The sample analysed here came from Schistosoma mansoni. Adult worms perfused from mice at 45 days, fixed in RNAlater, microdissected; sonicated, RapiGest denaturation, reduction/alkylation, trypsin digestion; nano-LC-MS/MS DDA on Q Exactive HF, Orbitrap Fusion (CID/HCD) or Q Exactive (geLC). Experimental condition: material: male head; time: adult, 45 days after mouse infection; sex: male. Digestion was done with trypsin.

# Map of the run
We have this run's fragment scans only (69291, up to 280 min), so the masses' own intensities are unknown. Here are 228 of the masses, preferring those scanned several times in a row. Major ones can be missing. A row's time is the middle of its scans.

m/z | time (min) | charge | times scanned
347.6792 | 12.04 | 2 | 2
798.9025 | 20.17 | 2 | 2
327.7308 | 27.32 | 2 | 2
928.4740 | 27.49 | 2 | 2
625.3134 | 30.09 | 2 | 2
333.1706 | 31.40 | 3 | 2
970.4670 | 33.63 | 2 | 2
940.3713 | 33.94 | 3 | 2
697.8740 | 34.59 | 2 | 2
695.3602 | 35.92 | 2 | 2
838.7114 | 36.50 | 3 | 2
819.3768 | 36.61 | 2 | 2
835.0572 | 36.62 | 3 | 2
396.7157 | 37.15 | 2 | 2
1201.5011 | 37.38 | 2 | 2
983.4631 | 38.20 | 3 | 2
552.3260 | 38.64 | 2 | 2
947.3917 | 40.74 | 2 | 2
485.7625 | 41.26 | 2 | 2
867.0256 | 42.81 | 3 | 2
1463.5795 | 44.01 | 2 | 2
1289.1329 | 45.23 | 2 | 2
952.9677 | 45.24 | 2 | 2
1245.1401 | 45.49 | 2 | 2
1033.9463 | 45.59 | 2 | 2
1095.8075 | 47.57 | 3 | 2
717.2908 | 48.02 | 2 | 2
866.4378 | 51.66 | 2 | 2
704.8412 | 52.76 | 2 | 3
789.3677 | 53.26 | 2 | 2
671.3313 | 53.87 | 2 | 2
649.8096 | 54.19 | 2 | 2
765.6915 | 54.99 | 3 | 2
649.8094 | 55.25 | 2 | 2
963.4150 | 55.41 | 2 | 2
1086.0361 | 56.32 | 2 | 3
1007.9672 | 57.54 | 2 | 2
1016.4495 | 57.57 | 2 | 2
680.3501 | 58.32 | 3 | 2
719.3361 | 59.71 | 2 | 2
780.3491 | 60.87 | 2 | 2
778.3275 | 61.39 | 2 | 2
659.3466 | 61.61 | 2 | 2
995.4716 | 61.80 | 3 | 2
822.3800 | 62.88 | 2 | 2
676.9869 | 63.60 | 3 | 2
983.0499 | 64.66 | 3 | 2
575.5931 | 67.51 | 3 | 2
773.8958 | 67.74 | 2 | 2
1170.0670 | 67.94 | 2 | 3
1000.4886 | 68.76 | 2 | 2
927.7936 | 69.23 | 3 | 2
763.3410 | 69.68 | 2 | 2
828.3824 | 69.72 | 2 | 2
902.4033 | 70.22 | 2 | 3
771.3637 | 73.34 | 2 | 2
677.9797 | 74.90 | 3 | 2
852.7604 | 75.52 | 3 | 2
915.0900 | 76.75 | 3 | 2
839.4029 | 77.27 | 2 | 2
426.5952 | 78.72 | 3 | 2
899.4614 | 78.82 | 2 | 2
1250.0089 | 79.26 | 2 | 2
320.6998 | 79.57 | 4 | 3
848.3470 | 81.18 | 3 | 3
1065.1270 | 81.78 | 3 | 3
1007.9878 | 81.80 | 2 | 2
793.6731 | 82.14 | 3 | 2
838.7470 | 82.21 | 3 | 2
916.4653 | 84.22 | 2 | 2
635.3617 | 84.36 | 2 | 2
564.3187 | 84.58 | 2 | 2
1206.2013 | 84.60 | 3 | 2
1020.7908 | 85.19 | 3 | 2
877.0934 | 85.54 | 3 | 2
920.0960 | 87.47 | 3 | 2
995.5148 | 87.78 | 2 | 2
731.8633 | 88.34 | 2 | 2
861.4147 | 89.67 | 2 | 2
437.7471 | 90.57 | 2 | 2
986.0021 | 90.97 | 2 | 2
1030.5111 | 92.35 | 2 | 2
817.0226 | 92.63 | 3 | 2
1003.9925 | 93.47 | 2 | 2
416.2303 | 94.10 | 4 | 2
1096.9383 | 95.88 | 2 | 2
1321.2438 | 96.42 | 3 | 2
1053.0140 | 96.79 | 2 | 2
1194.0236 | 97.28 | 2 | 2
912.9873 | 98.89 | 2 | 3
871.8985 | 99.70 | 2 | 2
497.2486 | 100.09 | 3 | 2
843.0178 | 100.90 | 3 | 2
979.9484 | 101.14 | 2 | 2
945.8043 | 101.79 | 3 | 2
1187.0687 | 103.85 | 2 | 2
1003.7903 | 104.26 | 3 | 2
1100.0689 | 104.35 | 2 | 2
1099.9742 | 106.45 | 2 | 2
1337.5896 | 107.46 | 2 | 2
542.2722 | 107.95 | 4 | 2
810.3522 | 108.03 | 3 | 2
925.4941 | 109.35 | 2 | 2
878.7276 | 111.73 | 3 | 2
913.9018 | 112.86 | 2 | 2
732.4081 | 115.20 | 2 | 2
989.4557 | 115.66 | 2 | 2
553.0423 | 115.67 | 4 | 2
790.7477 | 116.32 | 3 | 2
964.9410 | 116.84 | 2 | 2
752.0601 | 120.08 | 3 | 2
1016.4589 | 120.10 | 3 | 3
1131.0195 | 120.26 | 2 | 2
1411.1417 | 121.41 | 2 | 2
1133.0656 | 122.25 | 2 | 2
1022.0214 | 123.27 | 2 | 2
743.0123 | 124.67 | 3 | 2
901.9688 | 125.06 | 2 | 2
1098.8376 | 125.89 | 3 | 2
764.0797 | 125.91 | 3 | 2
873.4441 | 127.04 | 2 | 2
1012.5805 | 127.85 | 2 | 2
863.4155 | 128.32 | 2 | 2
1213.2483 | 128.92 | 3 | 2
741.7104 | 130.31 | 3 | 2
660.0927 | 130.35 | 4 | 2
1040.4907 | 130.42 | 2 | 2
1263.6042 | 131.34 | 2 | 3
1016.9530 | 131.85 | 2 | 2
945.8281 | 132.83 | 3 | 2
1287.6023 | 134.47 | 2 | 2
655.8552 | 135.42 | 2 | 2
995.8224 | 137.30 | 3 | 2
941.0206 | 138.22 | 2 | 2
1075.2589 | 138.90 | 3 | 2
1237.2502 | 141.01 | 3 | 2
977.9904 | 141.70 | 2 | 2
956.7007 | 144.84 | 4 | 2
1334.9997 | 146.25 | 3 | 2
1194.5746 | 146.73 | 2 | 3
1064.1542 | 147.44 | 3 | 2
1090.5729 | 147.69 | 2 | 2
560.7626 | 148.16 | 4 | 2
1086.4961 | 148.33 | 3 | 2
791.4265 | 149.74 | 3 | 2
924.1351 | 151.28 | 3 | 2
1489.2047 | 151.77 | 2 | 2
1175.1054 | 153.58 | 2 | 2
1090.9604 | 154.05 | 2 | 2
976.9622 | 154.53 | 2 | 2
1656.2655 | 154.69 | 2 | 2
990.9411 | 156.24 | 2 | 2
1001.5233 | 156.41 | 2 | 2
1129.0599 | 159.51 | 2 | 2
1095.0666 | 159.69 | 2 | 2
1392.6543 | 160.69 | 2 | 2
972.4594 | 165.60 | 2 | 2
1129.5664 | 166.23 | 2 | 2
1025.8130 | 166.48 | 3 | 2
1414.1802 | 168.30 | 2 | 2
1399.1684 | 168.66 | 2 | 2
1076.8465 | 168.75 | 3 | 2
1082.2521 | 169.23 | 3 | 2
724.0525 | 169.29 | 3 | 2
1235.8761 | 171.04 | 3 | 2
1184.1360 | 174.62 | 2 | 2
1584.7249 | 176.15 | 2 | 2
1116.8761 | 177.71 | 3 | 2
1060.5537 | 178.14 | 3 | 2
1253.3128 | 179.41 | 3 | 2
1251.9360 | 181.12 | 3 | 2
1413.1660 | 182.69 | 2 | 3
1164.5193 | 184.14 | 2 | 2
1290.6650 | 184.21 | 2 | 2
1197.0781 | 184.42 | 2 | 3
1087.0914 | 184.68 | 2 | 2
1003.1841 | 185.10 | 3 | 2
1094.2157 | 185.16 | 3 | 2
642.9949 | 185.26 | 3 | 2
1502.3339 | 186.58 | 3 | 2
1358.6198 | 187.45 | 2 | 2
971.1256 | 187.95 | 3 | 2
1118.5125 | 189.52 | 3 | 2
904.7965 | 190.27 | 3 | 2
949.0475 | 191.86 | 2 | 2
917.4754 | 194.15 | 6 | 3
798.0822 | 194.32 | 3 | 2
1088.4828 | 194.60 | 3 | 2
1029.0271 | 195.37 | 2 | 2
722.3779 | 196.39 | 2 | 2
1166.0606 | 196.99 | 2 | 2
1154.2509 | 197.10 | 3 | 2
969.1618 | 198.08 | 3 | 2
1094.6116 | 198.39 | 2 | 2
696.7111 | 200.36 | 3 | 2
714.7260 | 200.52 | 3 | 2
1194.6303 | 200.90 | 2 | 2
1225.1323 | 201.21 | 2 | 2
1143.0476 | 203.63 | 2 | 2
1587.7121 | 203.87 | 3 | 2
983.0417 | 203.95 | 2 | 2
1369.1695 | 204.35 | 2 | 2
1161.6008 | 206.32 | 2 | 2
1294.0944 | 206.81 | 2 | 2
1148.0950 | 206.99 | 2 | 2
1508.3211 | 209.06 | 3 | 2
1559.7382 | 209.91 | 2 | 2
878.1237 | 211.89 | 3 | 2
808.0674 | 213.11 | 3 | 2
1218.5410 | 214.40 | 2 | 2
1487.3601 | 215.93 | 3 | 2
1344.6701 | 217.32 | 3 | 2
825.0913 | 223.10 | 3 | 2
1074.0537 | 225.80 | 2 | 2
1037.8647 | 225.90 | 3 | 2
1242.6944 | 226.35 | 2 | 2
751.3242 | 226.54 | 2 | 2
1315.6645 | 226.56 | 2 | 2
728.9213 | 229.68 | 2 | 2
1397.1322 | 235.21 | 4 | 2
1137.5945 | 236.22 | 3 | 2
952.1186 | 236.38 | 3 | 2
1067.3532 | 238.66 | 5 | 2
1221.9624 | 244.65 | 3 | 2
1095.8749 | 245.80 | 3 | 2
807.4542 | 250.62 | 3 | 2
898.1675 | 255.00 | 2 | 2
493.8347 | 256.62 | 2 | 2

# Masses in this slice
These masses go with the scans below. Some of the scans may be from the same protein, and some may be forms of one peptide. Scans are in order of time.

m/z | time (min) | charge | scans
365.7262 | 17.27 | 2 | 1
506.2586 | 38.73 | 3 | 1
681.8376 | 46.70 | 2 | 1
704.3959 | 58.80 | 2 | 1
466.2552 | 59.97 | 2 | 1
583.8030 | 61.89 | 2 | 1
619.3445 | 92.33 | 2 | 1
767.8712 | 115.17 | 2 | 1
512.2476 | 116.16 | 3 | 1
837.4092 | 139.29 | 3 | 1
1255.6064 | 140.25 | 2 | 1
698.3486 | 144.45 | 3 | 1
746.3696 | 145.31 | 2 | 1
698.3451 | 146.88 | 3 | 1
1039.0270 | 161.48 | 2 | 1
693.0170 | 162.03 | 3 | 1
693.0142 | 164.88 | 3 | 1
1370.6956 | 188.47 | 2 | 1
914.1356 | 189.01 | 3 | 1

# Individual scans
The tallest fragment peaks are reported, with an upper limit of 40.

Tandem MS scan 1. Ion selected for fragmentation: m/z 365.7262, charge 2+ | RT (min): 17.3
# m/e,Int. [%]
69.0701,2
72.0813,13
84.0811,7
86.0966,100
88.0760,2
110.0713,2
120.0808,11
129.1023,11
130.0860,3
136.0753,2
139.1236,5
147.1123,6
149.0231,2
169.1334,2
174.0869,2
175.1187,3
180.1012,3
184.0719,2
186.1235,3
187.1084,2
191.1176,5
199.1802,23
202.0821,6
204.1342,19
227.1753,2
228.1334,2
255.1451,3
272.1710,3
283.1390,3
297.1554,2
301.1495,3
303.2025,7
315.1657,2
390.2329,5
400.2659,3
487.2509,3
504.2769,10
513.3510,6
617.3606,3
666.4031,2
Top candidate: LINSVGK
How sure: firm, 99%
Other contenders: n/a
Peak assignments:
y(1): 147.1123
y(2): 204.1342
y(3): 303.2025
y(4): 390.2329
y(5): 504.2769
y(6): 617.3606
b(2): 227.1753
y(1)-H2O: 129.1023
y(1)-NH3: 130.0860
y(2)-H2O: 186.1235
y(2)-NH3: 187.1084
y(5)-NH3: 487.2509
a(2): 199.1802
internal NS-CO: 174.0869
internal NS-H2O: 184.0719
internal NS: 202.0821
internal IN: 228.1334
internal NSV-H2O: 283.1390
internal INS-H2O: 297.1554
internal NSV: 301.1495
internal INS: 315.1657
immonium V: 72.0813
immonium K-NH3: 84.0811
immonium L/I: 86.0966

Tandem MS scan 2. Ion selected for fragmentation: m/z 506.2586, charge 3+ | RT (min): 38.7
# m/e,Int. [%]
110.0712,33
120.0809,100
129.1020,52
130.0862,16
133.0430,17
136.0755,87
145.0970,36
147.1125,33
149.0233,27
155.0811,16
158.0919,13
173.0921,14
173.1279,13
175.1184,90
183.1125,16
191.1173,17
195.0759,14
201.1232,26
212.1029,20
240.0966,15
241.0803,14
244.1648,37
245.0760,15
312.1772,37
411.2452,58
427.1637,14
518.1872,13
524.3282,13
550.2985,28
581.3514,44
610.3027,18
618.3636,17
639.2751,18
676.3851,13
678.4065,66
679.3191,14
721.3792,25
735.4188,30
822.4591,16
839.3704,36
Top candidate: no confident match

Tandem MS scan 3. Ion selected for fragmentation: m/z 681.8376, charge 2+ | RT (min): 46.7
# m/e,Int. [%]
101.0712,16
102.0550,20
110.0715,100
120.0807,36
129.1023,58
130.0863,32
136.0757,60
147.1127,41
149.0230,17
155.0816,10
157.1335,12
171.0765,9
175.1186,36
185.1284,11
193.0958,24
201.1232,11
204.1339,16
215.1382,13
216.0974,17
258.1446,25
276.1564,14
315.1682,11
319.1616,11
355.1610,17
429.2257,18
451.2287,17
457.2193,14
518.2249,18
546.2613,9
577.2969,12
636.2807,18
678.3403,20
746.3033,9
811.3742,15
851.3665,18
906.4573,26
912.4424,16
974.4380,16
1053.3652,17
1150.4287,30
Top candidate: VGYHPQEYIEK
How sure: firm, 99%
Other contenders: n/a
Peak assignments:
y(1): 147.1127
y(2): 276.1564
y(7): 906.4573
b(4): 457.2193
b(7): 811.3742
b(8): 974.4380
y(1)-NH3: 130.0863
y(2)-H2O: 258.1446
a(2): 129.1023
a(4): 429.2257
internal PQE: 355.1610
internal PQEY: 518.2249
immonium Q: 101.0712
immonium E: 102.0550
immonium H: 110.0715
immonium Y: 136.0757

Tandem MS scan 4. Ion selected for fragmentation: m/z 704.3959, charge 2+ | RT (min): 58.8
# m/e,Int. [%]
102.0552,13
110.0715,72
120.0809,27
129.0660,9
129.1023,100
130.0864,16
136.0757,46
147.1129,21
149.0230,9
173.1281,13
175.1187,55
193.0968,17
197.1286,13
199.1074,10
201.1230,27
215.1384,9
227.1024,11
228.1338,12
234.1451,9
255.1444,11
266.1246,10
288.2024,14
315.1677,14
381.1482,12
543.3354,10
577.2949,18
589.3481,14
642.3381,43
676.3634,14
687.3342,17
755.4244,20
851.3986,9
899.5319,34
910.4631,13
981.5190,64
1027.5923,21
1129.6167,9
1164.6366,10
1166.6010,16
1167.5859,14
Top candidate: IKANPEIPIC[+57.0215]PR
How sure: good, 85%
Other contenders: KIANPEIPIC[+57.0215]PR (speculative, 5%)
Peak assignments (first sequence):
y(1): 175.1187
y(5): 642.3381
y(6): 755.4244
y(8): 981.5190
y(10): 1166.6010
y(2)-NH3: 255.1444
immonium E: 102.0552

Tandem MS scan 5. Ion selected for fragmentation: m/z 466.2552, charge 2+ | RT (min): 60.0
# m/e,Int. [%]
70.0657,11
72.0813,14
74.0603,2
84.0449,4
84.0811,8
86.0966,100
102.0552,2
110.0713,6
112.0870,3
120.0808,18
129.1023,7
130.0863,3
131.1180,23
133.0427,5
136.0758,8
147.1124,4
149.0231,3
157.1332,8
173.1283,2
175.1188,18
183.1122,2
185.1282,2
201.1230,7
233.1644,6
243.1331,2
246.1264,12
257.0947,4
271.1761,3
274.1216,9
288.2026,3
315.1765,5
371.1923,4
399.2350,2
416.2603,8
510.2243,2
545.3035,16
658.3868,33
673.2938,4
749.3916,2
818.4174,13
Top candidate: LC[+57.0215]LEQIR
How sure: firm, 99%
Other contenders: n/a
Peak assignments:
y(1): 175.1188
y(2): 288.2026
y(3): 416.2603
y(4): 545.3035
y(5): 658.3868
y(6): 818.4174
b(2): 274.1216
y(2)-NH3: 271.1761
y(3)-NH3: 399.2350
a(2): 246.1264
internal LE: 243.1331
internal LEQ: 371.1923
immonium E-H2O: 84.0449
immonium L/I: 86.0966
immonium E: 102.0552
immonium R-NH3: 112.0870
immonium C(cam): 133.0427

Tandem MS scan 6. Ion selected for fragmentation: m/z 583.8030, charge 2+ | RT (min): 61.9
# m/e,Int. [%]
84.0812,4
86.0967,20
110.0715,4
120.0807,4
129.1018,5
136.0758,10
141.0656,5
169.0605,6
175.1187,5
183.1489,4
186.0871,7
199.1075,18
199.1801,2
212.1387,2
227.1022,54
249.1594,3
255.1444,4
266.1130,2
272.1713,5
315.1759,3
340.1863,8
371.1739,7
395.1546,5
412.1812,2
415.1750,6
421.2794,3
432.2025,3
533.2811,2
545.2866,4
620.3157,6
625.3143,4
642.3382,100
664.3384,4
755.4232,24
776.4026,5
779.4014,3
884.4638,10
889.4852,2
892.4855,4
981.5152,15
Relative to scan 4, this peptide measures about 241.19 Da lighter. The peaks in common include scan 4's y(1), y(5), y(6) and y(8).
Top candidate: ANPEIPIC[+57.0215]PR
How sure: firm, 99%
Other contenders: n/a
Peak assignments:
y(1): 175.1187
y(2): 272.1713
y(3): 432.2025
y(4): 545.2866
y(5): 642.3382
y(6): 755.4232
y(7): 884.4638
y(8): 981.5152
b(2): 186.0871
b(4): 412.1812
y(3)-NH3: 415.1750
y(5)-NH3: 625.3143
b(2)-NH3: 169.0605
b(3)-NH3: 266.1130
b(4)-NH3: 395.1546
a(3): 255.1444
internal PE-CO: 199.1075
internal PE: 227.1022
internal PEI: 340.1863
internal PIC[+57.0215]: 371.1739
immonium L/I: 86.0967

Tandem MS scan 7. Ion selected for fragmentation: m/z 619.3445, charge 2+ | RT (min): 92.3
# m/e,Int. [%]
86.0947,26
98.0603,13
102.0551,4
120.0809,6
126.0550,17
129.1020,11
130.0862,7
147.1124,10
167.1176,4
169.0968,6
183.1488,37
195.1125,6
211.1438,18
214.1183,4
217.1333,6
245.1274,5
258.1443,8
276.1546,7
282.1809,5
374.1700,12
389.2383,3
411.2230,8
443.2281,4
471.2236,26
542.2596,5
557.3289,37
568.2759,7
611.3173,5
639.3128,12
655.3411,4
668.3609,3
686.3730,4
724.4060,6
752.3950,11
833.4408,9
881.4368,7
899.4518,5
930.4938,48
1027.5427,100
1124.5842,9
Top candidate: LPPPFEPAIEK
How sure: firm, 99%
Other contenders: n/a
Peak assignments:
y(1): 147.1124
y(2): 276.1546
y(3): 389.2383
y(5): 557.3289
y(6): 686.3730
y(7): 833.4408
y(8): 930.4938
y(9): 1027.5427
b(2): 211.1438
y(1)-H2O: 129.1020
y(1)-NH3: 130.0862
y(2)-H2O: 258.1443
y(6)-H2O: 668.3609
a(2): 183.1488
internal PP-CO: 167.1176
internal PA: 169.0968
internal PP: 195.1125
internal PF-CO: 217.1333
internal PF: 245.1274
internal PAI: 282.1809
internal PFE: 374.1700
internal EPAI: 411.2230
internal PPFE: 471.2236
internal PFEPA: 542.2596
internal PPPFE: 568.2759
internal PPFEPA: 639.3128
internal PFEPAI: 655.3411
immonium L/I: 86.0947
immonium E: 102.0551
immonium F: 120.0809

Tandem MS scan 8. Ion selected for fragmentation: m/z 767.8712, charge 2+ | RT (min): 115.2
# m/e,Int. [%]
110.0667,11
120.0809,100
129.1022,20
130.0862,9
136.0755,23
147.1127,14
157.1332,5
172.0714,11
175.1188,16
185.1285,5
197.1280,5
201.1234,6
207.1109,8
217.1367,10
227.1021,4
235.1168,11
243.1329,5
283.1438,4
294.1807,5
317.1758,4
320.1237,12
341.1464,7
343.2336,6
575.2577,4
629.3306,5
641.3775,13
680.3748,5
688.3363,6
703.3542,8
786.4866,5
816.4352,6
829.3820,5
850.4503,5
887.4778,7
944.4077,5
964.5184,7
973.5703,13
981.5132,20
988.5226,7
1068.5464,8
Top candidate: DGFFSPENPHLFK
How sure: firm, 99%
Other contenders: n/a
Peak assignments:
y(1): 147.1127
y(2): 294.1807
y(5): 641.3775
y(8): 981.5132
y(9): 1068.5464
b(3): 320.1237
y(1)-H2O: 129.1022
y(1)-NH3: 130.0862
internal PE: 227.1021
internal PH: 235.1168
internal PEN: 341.1464
internal PENPH: 575.2577
internal PENPHL: 688.3363
immonium F: 120.0809

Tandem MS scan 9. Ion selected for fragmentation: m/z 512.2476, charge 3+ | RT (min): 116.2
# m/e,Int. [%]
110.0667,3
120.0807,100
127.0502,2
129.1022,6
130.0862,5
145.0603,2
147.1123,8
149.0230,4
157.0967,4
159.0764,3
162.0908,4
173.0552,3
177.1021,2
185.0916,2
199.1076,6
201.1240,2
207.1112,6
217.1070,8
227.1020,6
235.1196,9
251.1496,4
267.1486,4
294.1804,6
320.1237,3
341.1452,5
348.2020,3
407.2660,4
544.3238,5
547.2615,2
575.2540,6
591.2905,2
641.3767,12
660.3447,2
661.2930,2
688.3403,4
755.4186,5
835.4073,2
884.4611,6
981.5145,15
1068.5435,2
Same neutral mass as scan 8, at another charge. Shared peaks include scan 8's b(3), y(1), y(2), y(5), y(8) and y(9).
Top candidate: DGFFSPENPHLFK
How sure: firm, 99%
Other contenders: n/a
Peak assignments:
y(1): 147.1123
y(2): 294.1804
y(3): 407.2660
y(4): 544.3238
y(5): 641.3767
y(6): 755.4186
y(7): 884.4611
y(8): 981.5145
y(9): 1068.5435
b(2): 173.0552
b(3): 320.1237
y(1)-H2O: 129.1022
y(1)-NH3: 130.0862
a(2): 145.0603
internal SP-CO: 157.0967
internal SP: 185.0916
internal PE-CO: 199.1076
internal PE: 227.1020
internal PH: 235.1196
internal HL: 251.1496
internal PEN: 341.1452
internal PHL: 348.2020
internal PENPH: 575.2540
internal PENPHL: 688.3403
immonium F: 120.0807

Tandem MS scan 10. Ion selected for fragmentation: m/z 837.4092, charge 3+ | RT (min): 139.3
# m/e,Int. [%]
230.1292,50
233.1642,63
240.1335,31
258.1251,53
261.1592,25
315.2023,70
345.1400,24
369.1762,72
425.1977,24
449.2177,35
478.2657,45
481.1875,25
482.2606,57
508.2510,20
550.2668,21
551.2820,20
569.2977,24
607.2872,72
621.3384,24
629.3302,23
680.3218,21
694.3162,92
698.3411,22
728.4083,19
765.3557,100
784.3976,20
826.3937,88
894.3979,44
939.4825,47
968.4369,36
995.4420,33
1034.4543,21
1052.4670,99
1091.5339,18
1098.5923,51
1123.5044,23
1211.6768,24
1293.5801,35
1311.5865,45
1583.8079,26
Top candidate: IFPAAELSEQISTAGTEASGTGNMK
How sure: firm, 99%
Other contenders: n/a
Peak assignments:
y(4): 449.2177
y(5): 550.2668
y(6): 607.2872
y(7): 694.3162
y(8): 765.3557
y(9): 894.3979
y(10): 995.4420
y(11): 1052.4670
y(12): 1123.5044
y(14): 1311.5865
b(2): 261.1592
b(6): 629.3302
y(11)-H2O: 1034.4543
y(14)-H2O: 1293.5801
a(2): 233.1642
internal PAA: 240.1335
internal SEQ: 345.1400
internal PAAE: 369.1762
internal PAAEL: 482.2606

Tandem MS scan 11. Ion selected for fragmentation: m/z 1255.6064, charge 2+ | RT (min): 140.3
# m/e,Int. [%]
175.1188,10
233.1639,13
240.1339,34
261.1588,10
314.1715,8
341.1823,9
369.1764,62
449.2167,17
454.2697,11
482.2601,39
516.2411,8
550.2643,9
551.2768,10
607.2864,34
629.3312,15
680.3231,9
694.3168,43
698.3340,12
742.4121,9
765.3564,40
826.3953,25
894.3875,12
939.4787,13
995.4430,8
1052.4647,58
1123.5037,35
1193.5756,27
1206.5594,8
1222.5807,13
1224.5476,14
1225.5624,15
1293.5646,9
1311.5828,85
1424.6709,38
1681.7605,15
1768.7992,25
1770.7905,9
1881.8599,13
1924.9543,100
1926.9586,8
The same neutral mass as scan 10, in a different charge state. Recurring here: that scan's y(5), y(6), y(7), y(8), y(10), y(11), y(12) and y(14).
Top candidate: IFPAAELSEQISTAGTEASGTGNMK
How sure: firm, 99%
Other contenders: n/a
Peak assignments:
y(4): 449.2167
y(5): 550.2643
y(6): 607.2864
y(7): 694.3168
y(8): 765.3564
y(10): 995.4430
y(11): 1052.4647
y(12): 1123.5037
y(13): 1224.5476
y(14): 1311.5828
y(15): 1424.6709
y(17): 1681.7605
y(18): 1768.7992
b(2): 261.1588
b(6): 629.3312
b(7): 742.4121
y(14)-H2O: 1293.5646
a(2): 233.1639
internal PAA: 240.1339
internal AEL: 314.1715
internal PAAE: 369.1764
internal PAAEL: 482.2601

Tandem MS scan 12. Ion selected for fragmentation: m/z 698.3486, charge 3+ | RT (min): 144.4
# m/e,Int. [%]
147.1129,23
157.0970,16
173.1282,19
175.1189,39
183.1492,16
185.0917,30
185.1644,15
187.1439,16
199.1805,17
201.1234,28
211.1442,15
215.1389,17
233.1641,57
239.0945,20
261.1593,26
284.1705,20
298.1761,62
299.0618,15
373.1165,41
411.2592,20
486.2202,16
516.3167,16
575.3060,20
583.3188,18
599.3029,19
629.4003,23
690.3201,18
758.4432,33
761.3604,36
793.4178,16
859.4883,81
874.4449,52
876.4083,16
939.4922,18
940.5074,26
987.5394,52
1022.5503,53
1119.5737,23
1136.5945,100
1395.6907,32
Top candidate: ENM[+15.9949]FVFGLTVEQVDALHK
How sure: tentative, 60%
Other contenders: n/a
Peak assignments:
y(1): 147.1129
y(2): 284.1705
y(5): 583.3188
y(8): 939.4922
y(7)-NH3: 793.4178
b(3)-H2O: 373.1165
Likely also present: LFNYTELEVLR (2+, m/z 698.88): y(1) 175.1189, b(2) 261.1593, y(4) 516.3167, y(5) 629.4003, y(6) 758.4432, y(7) 859.4883, y(8) 1022.5503, y(9) 1136.5945

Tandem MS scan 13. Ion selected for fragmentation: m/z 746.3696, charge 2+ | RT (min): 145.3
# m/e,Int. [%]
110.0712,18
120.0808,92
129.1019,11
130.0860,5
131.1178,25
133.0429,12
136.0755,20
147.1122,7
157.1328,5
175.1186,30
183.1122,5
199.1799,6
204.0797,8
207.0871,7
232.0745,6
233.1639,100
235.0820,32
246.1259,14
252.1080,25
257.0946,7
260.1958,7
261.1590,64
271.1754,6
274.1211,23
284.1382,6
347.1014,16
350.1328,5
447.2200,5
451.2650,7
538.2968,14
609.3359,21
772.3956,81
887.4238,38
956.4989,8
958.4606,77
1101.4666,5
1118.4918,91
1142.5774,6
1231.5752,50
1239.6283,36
Top candidate: FLLC[+57.0215]ADYASYIR
How sure: firm, 99%
Other contenders: n/a
Peak assignments:
y(1): 175.1186
y(3): 451.2650
y(4): 538.2968
y(5): 609.3359
y(6): 772.3956
y(7): 887.4238
y(8): 958.4606
y(9): 1118.4918
y(10): 1231.5752
b(2): 261.1590
y(2)-NH3: 271.1754
y(9)-NH3: 1101.4666
a(2): 233.1639
internal C[+57.0215]A-CO: 204.0797
internal C[+57.0215]A: 232.0745
internal LC[+57.0215]-CO: 246.1259
internal LC[+57.0215]: 274.1211
internal C[+57.0215]AD: 347.1014
internal ADY: 350.1328
immonium F: 120.0808
immonium C(cam): 133.0429
immonium Y: 136.0755

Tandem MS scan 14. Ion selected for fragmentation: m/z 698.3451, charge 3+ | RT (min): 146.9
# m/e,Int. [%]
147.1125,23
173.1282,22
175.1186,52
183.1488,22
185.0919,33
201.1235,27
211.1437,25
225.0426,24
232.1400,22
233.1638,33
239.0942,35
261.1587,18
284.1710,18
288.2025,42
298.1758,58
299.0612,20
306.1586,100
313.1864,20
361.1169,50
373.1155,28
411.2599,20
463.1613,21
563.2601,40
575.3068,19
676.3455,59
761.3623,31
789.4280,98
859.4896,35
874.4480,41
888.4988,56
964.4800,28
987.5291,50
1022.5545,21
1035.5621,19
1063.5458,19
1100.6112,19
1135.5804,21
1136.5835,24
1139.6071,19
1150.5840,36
Top candidate: ENM[+15.9949]FVFGLTVEQVDALHK
How sure: tentative, 60%
Other contenders: n/a
Peak assignments:
y(1): 147.1125
y(2): 284.1710
y(10): 1139.6071
b(3)-H2O: 373.1155

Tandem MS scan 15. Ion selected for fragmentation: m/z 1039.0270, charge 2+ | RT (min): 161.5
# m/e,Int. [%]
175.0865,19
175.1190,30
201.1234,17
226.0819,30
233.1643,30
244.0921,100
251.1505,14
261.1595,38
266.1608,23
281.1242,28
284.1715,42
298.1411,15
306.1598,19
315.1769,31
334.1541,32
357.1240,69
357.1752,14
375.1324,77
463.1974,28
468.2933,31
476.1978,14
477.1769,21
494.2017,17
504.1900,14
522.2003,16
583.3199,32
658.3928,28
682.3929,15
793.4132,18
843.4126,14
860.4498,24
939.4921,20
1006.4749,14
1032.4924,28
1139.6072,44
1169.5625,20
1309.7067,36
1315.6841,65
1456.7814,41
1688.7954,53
Top candidate: ENMFVFGLTVEQVDALHK
How sure: firm, 99%
Other contenders: n/a
Peak assignments:
y(2): 284.1715
y(4): 468.2933
y(5): 583.3199
y(6): 682.3929
y(8): 939.4921
y(10): 1139.6072
y(12): 1309.7067
y(13): 1456.7814
b(2): 244.0921
b(3): 375.1324
b(4): 522.2003
y(2)-H2O: 266.1608
y(7)-NH3: 793.4132
b(2)-H2O: 226.0819
b(3)-H2O: 357.1240
b(4)-H2O: 504.1900
internal TV: 201.1234
internal LH: 251.1505
internal VEQ: 357.1752

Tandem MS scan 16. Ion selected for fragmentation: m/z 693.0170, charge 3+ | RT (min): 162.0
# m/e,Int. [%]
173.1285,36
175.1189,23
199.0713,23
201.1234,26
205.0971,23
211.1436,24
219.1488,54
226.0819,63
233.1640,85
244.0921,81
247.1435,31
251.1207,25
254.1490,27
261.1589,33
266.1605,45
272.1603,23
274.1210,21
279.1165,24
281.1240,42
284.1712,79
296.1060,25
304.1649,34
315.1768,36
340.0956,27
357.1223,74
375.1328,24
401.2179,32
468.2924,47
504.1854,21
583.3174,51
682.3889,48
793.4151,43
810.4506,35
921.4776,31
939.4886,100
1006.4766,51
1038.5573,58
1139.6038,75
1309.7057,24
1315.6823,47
Same neutral mass as scan 15, at another charge. The peaks in common include scan 15's b(3), y(2), y(4), y(5), y(6), y(8), y(10) and y(12).
Top candidate: ENMFVFGLTVEQVDALHK
How sure: firm, 99%
Other contenders: n/a
Peak assignments:
y(2): 284.1712
y(4): 468.2924
y(5): 583.3174
y(6): 682.3889
y(7): 810.4506
y(8): 939.4886
y(9): 1038.5573
y(10): 1139.6038
y(12): 1309.7057
b(2): 244.0921
b(3): 375.1328
y(2)-H2O: 266.1605
y(7)-NH3: 793.4151
y(8)-H2O: 921.4776
b(2)-H2O: 226.0819
b(3)-H2O: 357.1223
b(4)-H2O: 504.1854
internal TV-CO: 173.1285
internal TV: 201.1234
internal FG: 205.0971
internal FV-CO: 219.1488
internal FV: 247.1435
internal MF-CO: 251.1207
internal GLT-H2O: 254.1490
internal GLT: 272.1603
internal MF: 279.1165
internal VFG: 304.1649

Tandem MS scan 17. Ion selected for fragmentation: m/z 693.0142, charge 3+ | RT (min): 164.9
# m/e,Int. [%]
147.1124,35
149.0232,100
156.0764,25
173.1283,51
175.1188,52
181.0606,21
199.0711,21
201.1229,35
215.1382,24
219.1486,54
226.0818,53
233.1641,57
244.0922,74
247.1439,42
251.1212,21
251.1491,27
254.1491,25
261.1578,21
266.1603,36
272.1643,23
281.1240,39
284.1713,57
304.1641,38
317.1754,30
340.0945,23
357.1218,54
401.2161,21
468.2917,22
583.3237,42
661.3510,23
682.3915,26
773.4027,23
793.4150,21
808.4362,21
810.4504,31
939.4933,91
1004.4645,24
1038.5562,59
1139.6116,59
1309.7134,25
Same precursor as scan 16, but 3 min later. Recurring here: that scan's y(4), y(5), y(6), y(7), y(8), y(9), y(10) and y(12).
Top candidate: ENMFVFGLTVEQVDALHK
How sure: good, 90%
Other contenders: n/a
Peak assignments:
y(1): 147.1124
y(2): 284.1713
y(4): 468.2917
y(5): 583.3237
y(6): 682.3915
y(7): 810.4504
y(8): 939.4933
y(9): 1038.5562
y(10): 1139.6116
y(12): 1309.7134
b(2): 244.0922
y(2)-H2O: 266.1603
y(7)-NH3: 793.4150
b(2)-H2O: 226.0818
b(3)-H2O: 357.1218
internal TV-CO: 173.1283
internal TV: 201.1229
internal LT: 215.1382
internal FV-CO: 219.1486
internal FV: 247.1439
internal LH: 251.1491
internal VFG: 304.1641

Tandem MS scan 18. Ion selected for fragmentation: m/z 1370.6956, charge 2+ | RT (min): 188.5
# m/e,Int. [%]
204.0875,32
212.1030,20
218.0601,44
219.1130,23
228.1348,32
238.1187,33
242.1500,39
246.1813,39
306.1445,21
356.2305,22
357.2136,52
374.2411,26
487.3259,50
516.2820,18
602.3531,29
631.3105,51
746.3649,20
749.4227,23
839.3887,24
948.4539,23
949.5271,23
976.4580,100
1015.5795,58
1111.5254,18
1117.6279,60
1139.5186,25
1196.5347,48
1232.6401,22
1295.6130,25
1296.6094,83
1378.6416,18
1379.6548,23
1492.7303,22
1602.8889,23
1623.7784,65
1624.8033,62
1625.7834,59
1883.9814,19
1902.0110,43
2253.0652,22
Top candidate: FASYLEQHYGVTINPASLFDIQVK
How sure: firm, 99%
Other contenders: n/a
Peak assignments:
y(2): 246.1813
y(3): 374.2411
y(4): 487.3259
y(5): 602.3531
y(6): 749.4227
y(8): 949.5271
y(10): 1117.6279
y(17): 1902.0110
b(2): 219.1130
b(3): 306.1445
b(7): 839.3887
b(8): 976.4580
b(9): 1139.5186
b(10): 1196.5347
b(11): 1295.6130
b(14): 1623.7784
y(3)-H2O: 356.2305
y(3)-NH3: 357.2136
y(17)-H2O: 1883.9814
b(12)-H2O: 1378.6416
b(13)-NH3: 1492.7303
b(13)-H2O²⁺: 746.3649
a(8): 948.4539
a(9): 1111.5254
internal NP: 212.1030
internal IN: 228.1348
internal IQ: 242.1500
internal PASLF: 516.2820
internal PASLFD: 631.3105
b(12)-H2O M+1: 1379.6548

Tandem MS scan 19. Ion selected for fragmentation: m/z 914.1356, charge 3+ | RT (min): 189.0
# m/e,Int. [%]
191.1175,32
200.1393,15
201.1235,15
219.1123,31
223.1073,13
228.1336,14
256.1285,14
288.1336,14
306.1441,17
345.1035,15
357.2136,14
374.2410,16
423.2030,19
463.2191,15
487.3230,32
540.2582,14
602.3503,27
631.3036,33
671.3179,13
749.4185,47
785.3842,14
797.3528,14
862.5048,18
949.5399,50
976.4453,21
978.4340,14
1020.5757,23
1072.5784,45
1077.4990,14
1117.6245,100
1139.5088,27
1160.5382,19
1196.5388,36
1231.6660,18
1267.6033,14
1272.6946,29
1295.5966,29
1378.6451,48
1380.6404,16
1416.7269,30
Same neutral mass as scan 18, in a different charge state. Shared peaks include scan 18's b(10), b(11), y(3), y(4), y(5), y(6), y(8) and y(10).
Top candidate: FASYLEQHYGVTINPASLFDIQVK
How sure: firm, 99%
Other contenders: n/a
Peak assignments:
y(3): 374.2410
y(4): 487.3230
y(5): 602.3503
y(6): 749.4185
y(7): 862.5048
y(8): 949.5399
y(9): 1020.5757
y(10): 1117.6245
y(11): 1231.6660
b(2): 219.1123
b(3): 306.1441
b(8): 976.4453
b(9): 1139.5088
b(10): 1196.5388
b(11): 1295.5966
y(3)-NH3: 357.2136
b(3)-H2O: 288.1336
b(12)-H2O: 1378.6451
a(2): 191.1175
a(11): 1267.6033
internal IN-CO: 200.1393
internal VT: 201.1235
internal IN: 228.1336
internal PAS: 256.1285
internal SLFD: 463.2191
internal PASLFD: 631.3036

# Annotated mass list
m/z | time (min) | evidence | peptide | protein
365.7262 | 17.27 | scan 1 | LINSVGK | Alpha-1,4 glucan phosphorylase (A0A3Q0KNL7)
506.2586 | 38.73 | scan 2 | not assigned | -
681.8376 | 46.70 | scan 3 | VGYHPQEYIEK | Alpha-1,4 glucan phosphorylase (A0A3Q0KNL7)
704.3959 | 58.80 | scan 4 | IKANPEIPIC[+57.0215]PR | Alpha-1,4 glucan phosphorylase (A0A3Q0KNL7)
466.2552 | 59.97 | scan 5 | LC[+57.0215]LEQIR | Alpha-1,4 glucan phosphorylase (A0A3Q0KNL7)
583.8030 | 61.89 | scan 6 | ANPEIPIC[+57.0215]PR | Alpha-1,4 glucan phosphorylase (A0A3Q0KNL7)
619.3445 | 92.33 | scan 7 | LPPPFEPAIEK | Alpha-1,4 glucan phosphorylase (A0A3Q0KNL7)
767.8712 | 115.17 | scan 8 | DGFFSPENPHLFK | Alpha-1,4 glucan phosphorylase (A0A3Q0KNL7)
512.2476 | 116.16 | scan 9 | DGFFSPENPHLFK | Alpha-1,4 glucan phosphorylase (A0A3Q0KNL7)
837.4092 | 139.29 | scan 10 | IFPAAELSEQISTAGTEASGTGNMK | Alpha-1,4 glucan phosphorylase (A0A3Q0KNL7)
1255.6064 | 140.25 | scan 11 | IFPAAELSEQISTAGTEASGTGNMK | Alpha-1,4 glucan phosphorylase (A0A3Q0KNL7)
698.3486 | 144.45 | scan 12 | ENM[+15.9949]FVFGLTVEQVDALHK (uncertain) | Alpha-1,4 glucan phosphorylase (A0A3Q0KNL7), if the peptide is right
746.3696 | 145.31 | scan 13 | FLLC[+57.0215]ADYASYIR | Alpha-1,4 glucan phosphorylase (A0A3Q0KNL7)
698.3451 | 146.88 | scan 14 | ENM[+15.9949]FVFGLTVEQVDALHK (uncertain) | Alpha-1,4 glucan phosphorylase (A0A3Q0KNL7), if the peptide is right
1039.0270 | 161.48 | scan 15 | ENMFVFGLTVEQVDALHK | Alpha-1,4 glucan phosphorylase (A0A3Q0KNL7)
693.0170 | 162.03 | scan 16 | ENMFVFGLTVEQVDALHK | Alpha-1,4 glucan phosphorylase (A0A3Q0KNL7)
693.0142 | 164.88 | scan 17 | ENMFVFGLTVEQVDALHK | Alpha-1,4 glucan phosphorylase (A0A3Q0KNL7)
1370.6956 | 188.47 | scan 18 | FASYLEQHYGVTINPASLFDIQVK | Alpha-1,4 glucan phosphorylase (A0A3Q0KNL7)
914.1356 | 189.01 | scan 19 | FASYLEQHYGVTINPASLFDIQVK | Alpha-1,4 glucan phosphorylase (A0A3Q0KNL7)

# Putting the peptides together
- Scans 1, 3, 4, 5, 6, 7, 8, 9, 10, 11, 13, 15, 16, 17, 18 and 19: 11 peptides of Alpha-1,4 glucan phosphorylase (A0A3Q0KNL7). These scans cover residues 541-564, 586-597, 618-624, 652-676, 702-730, 736-755, 767-778 and 830-840 of its 841 residues. Scans 12 and 14 may belong here too.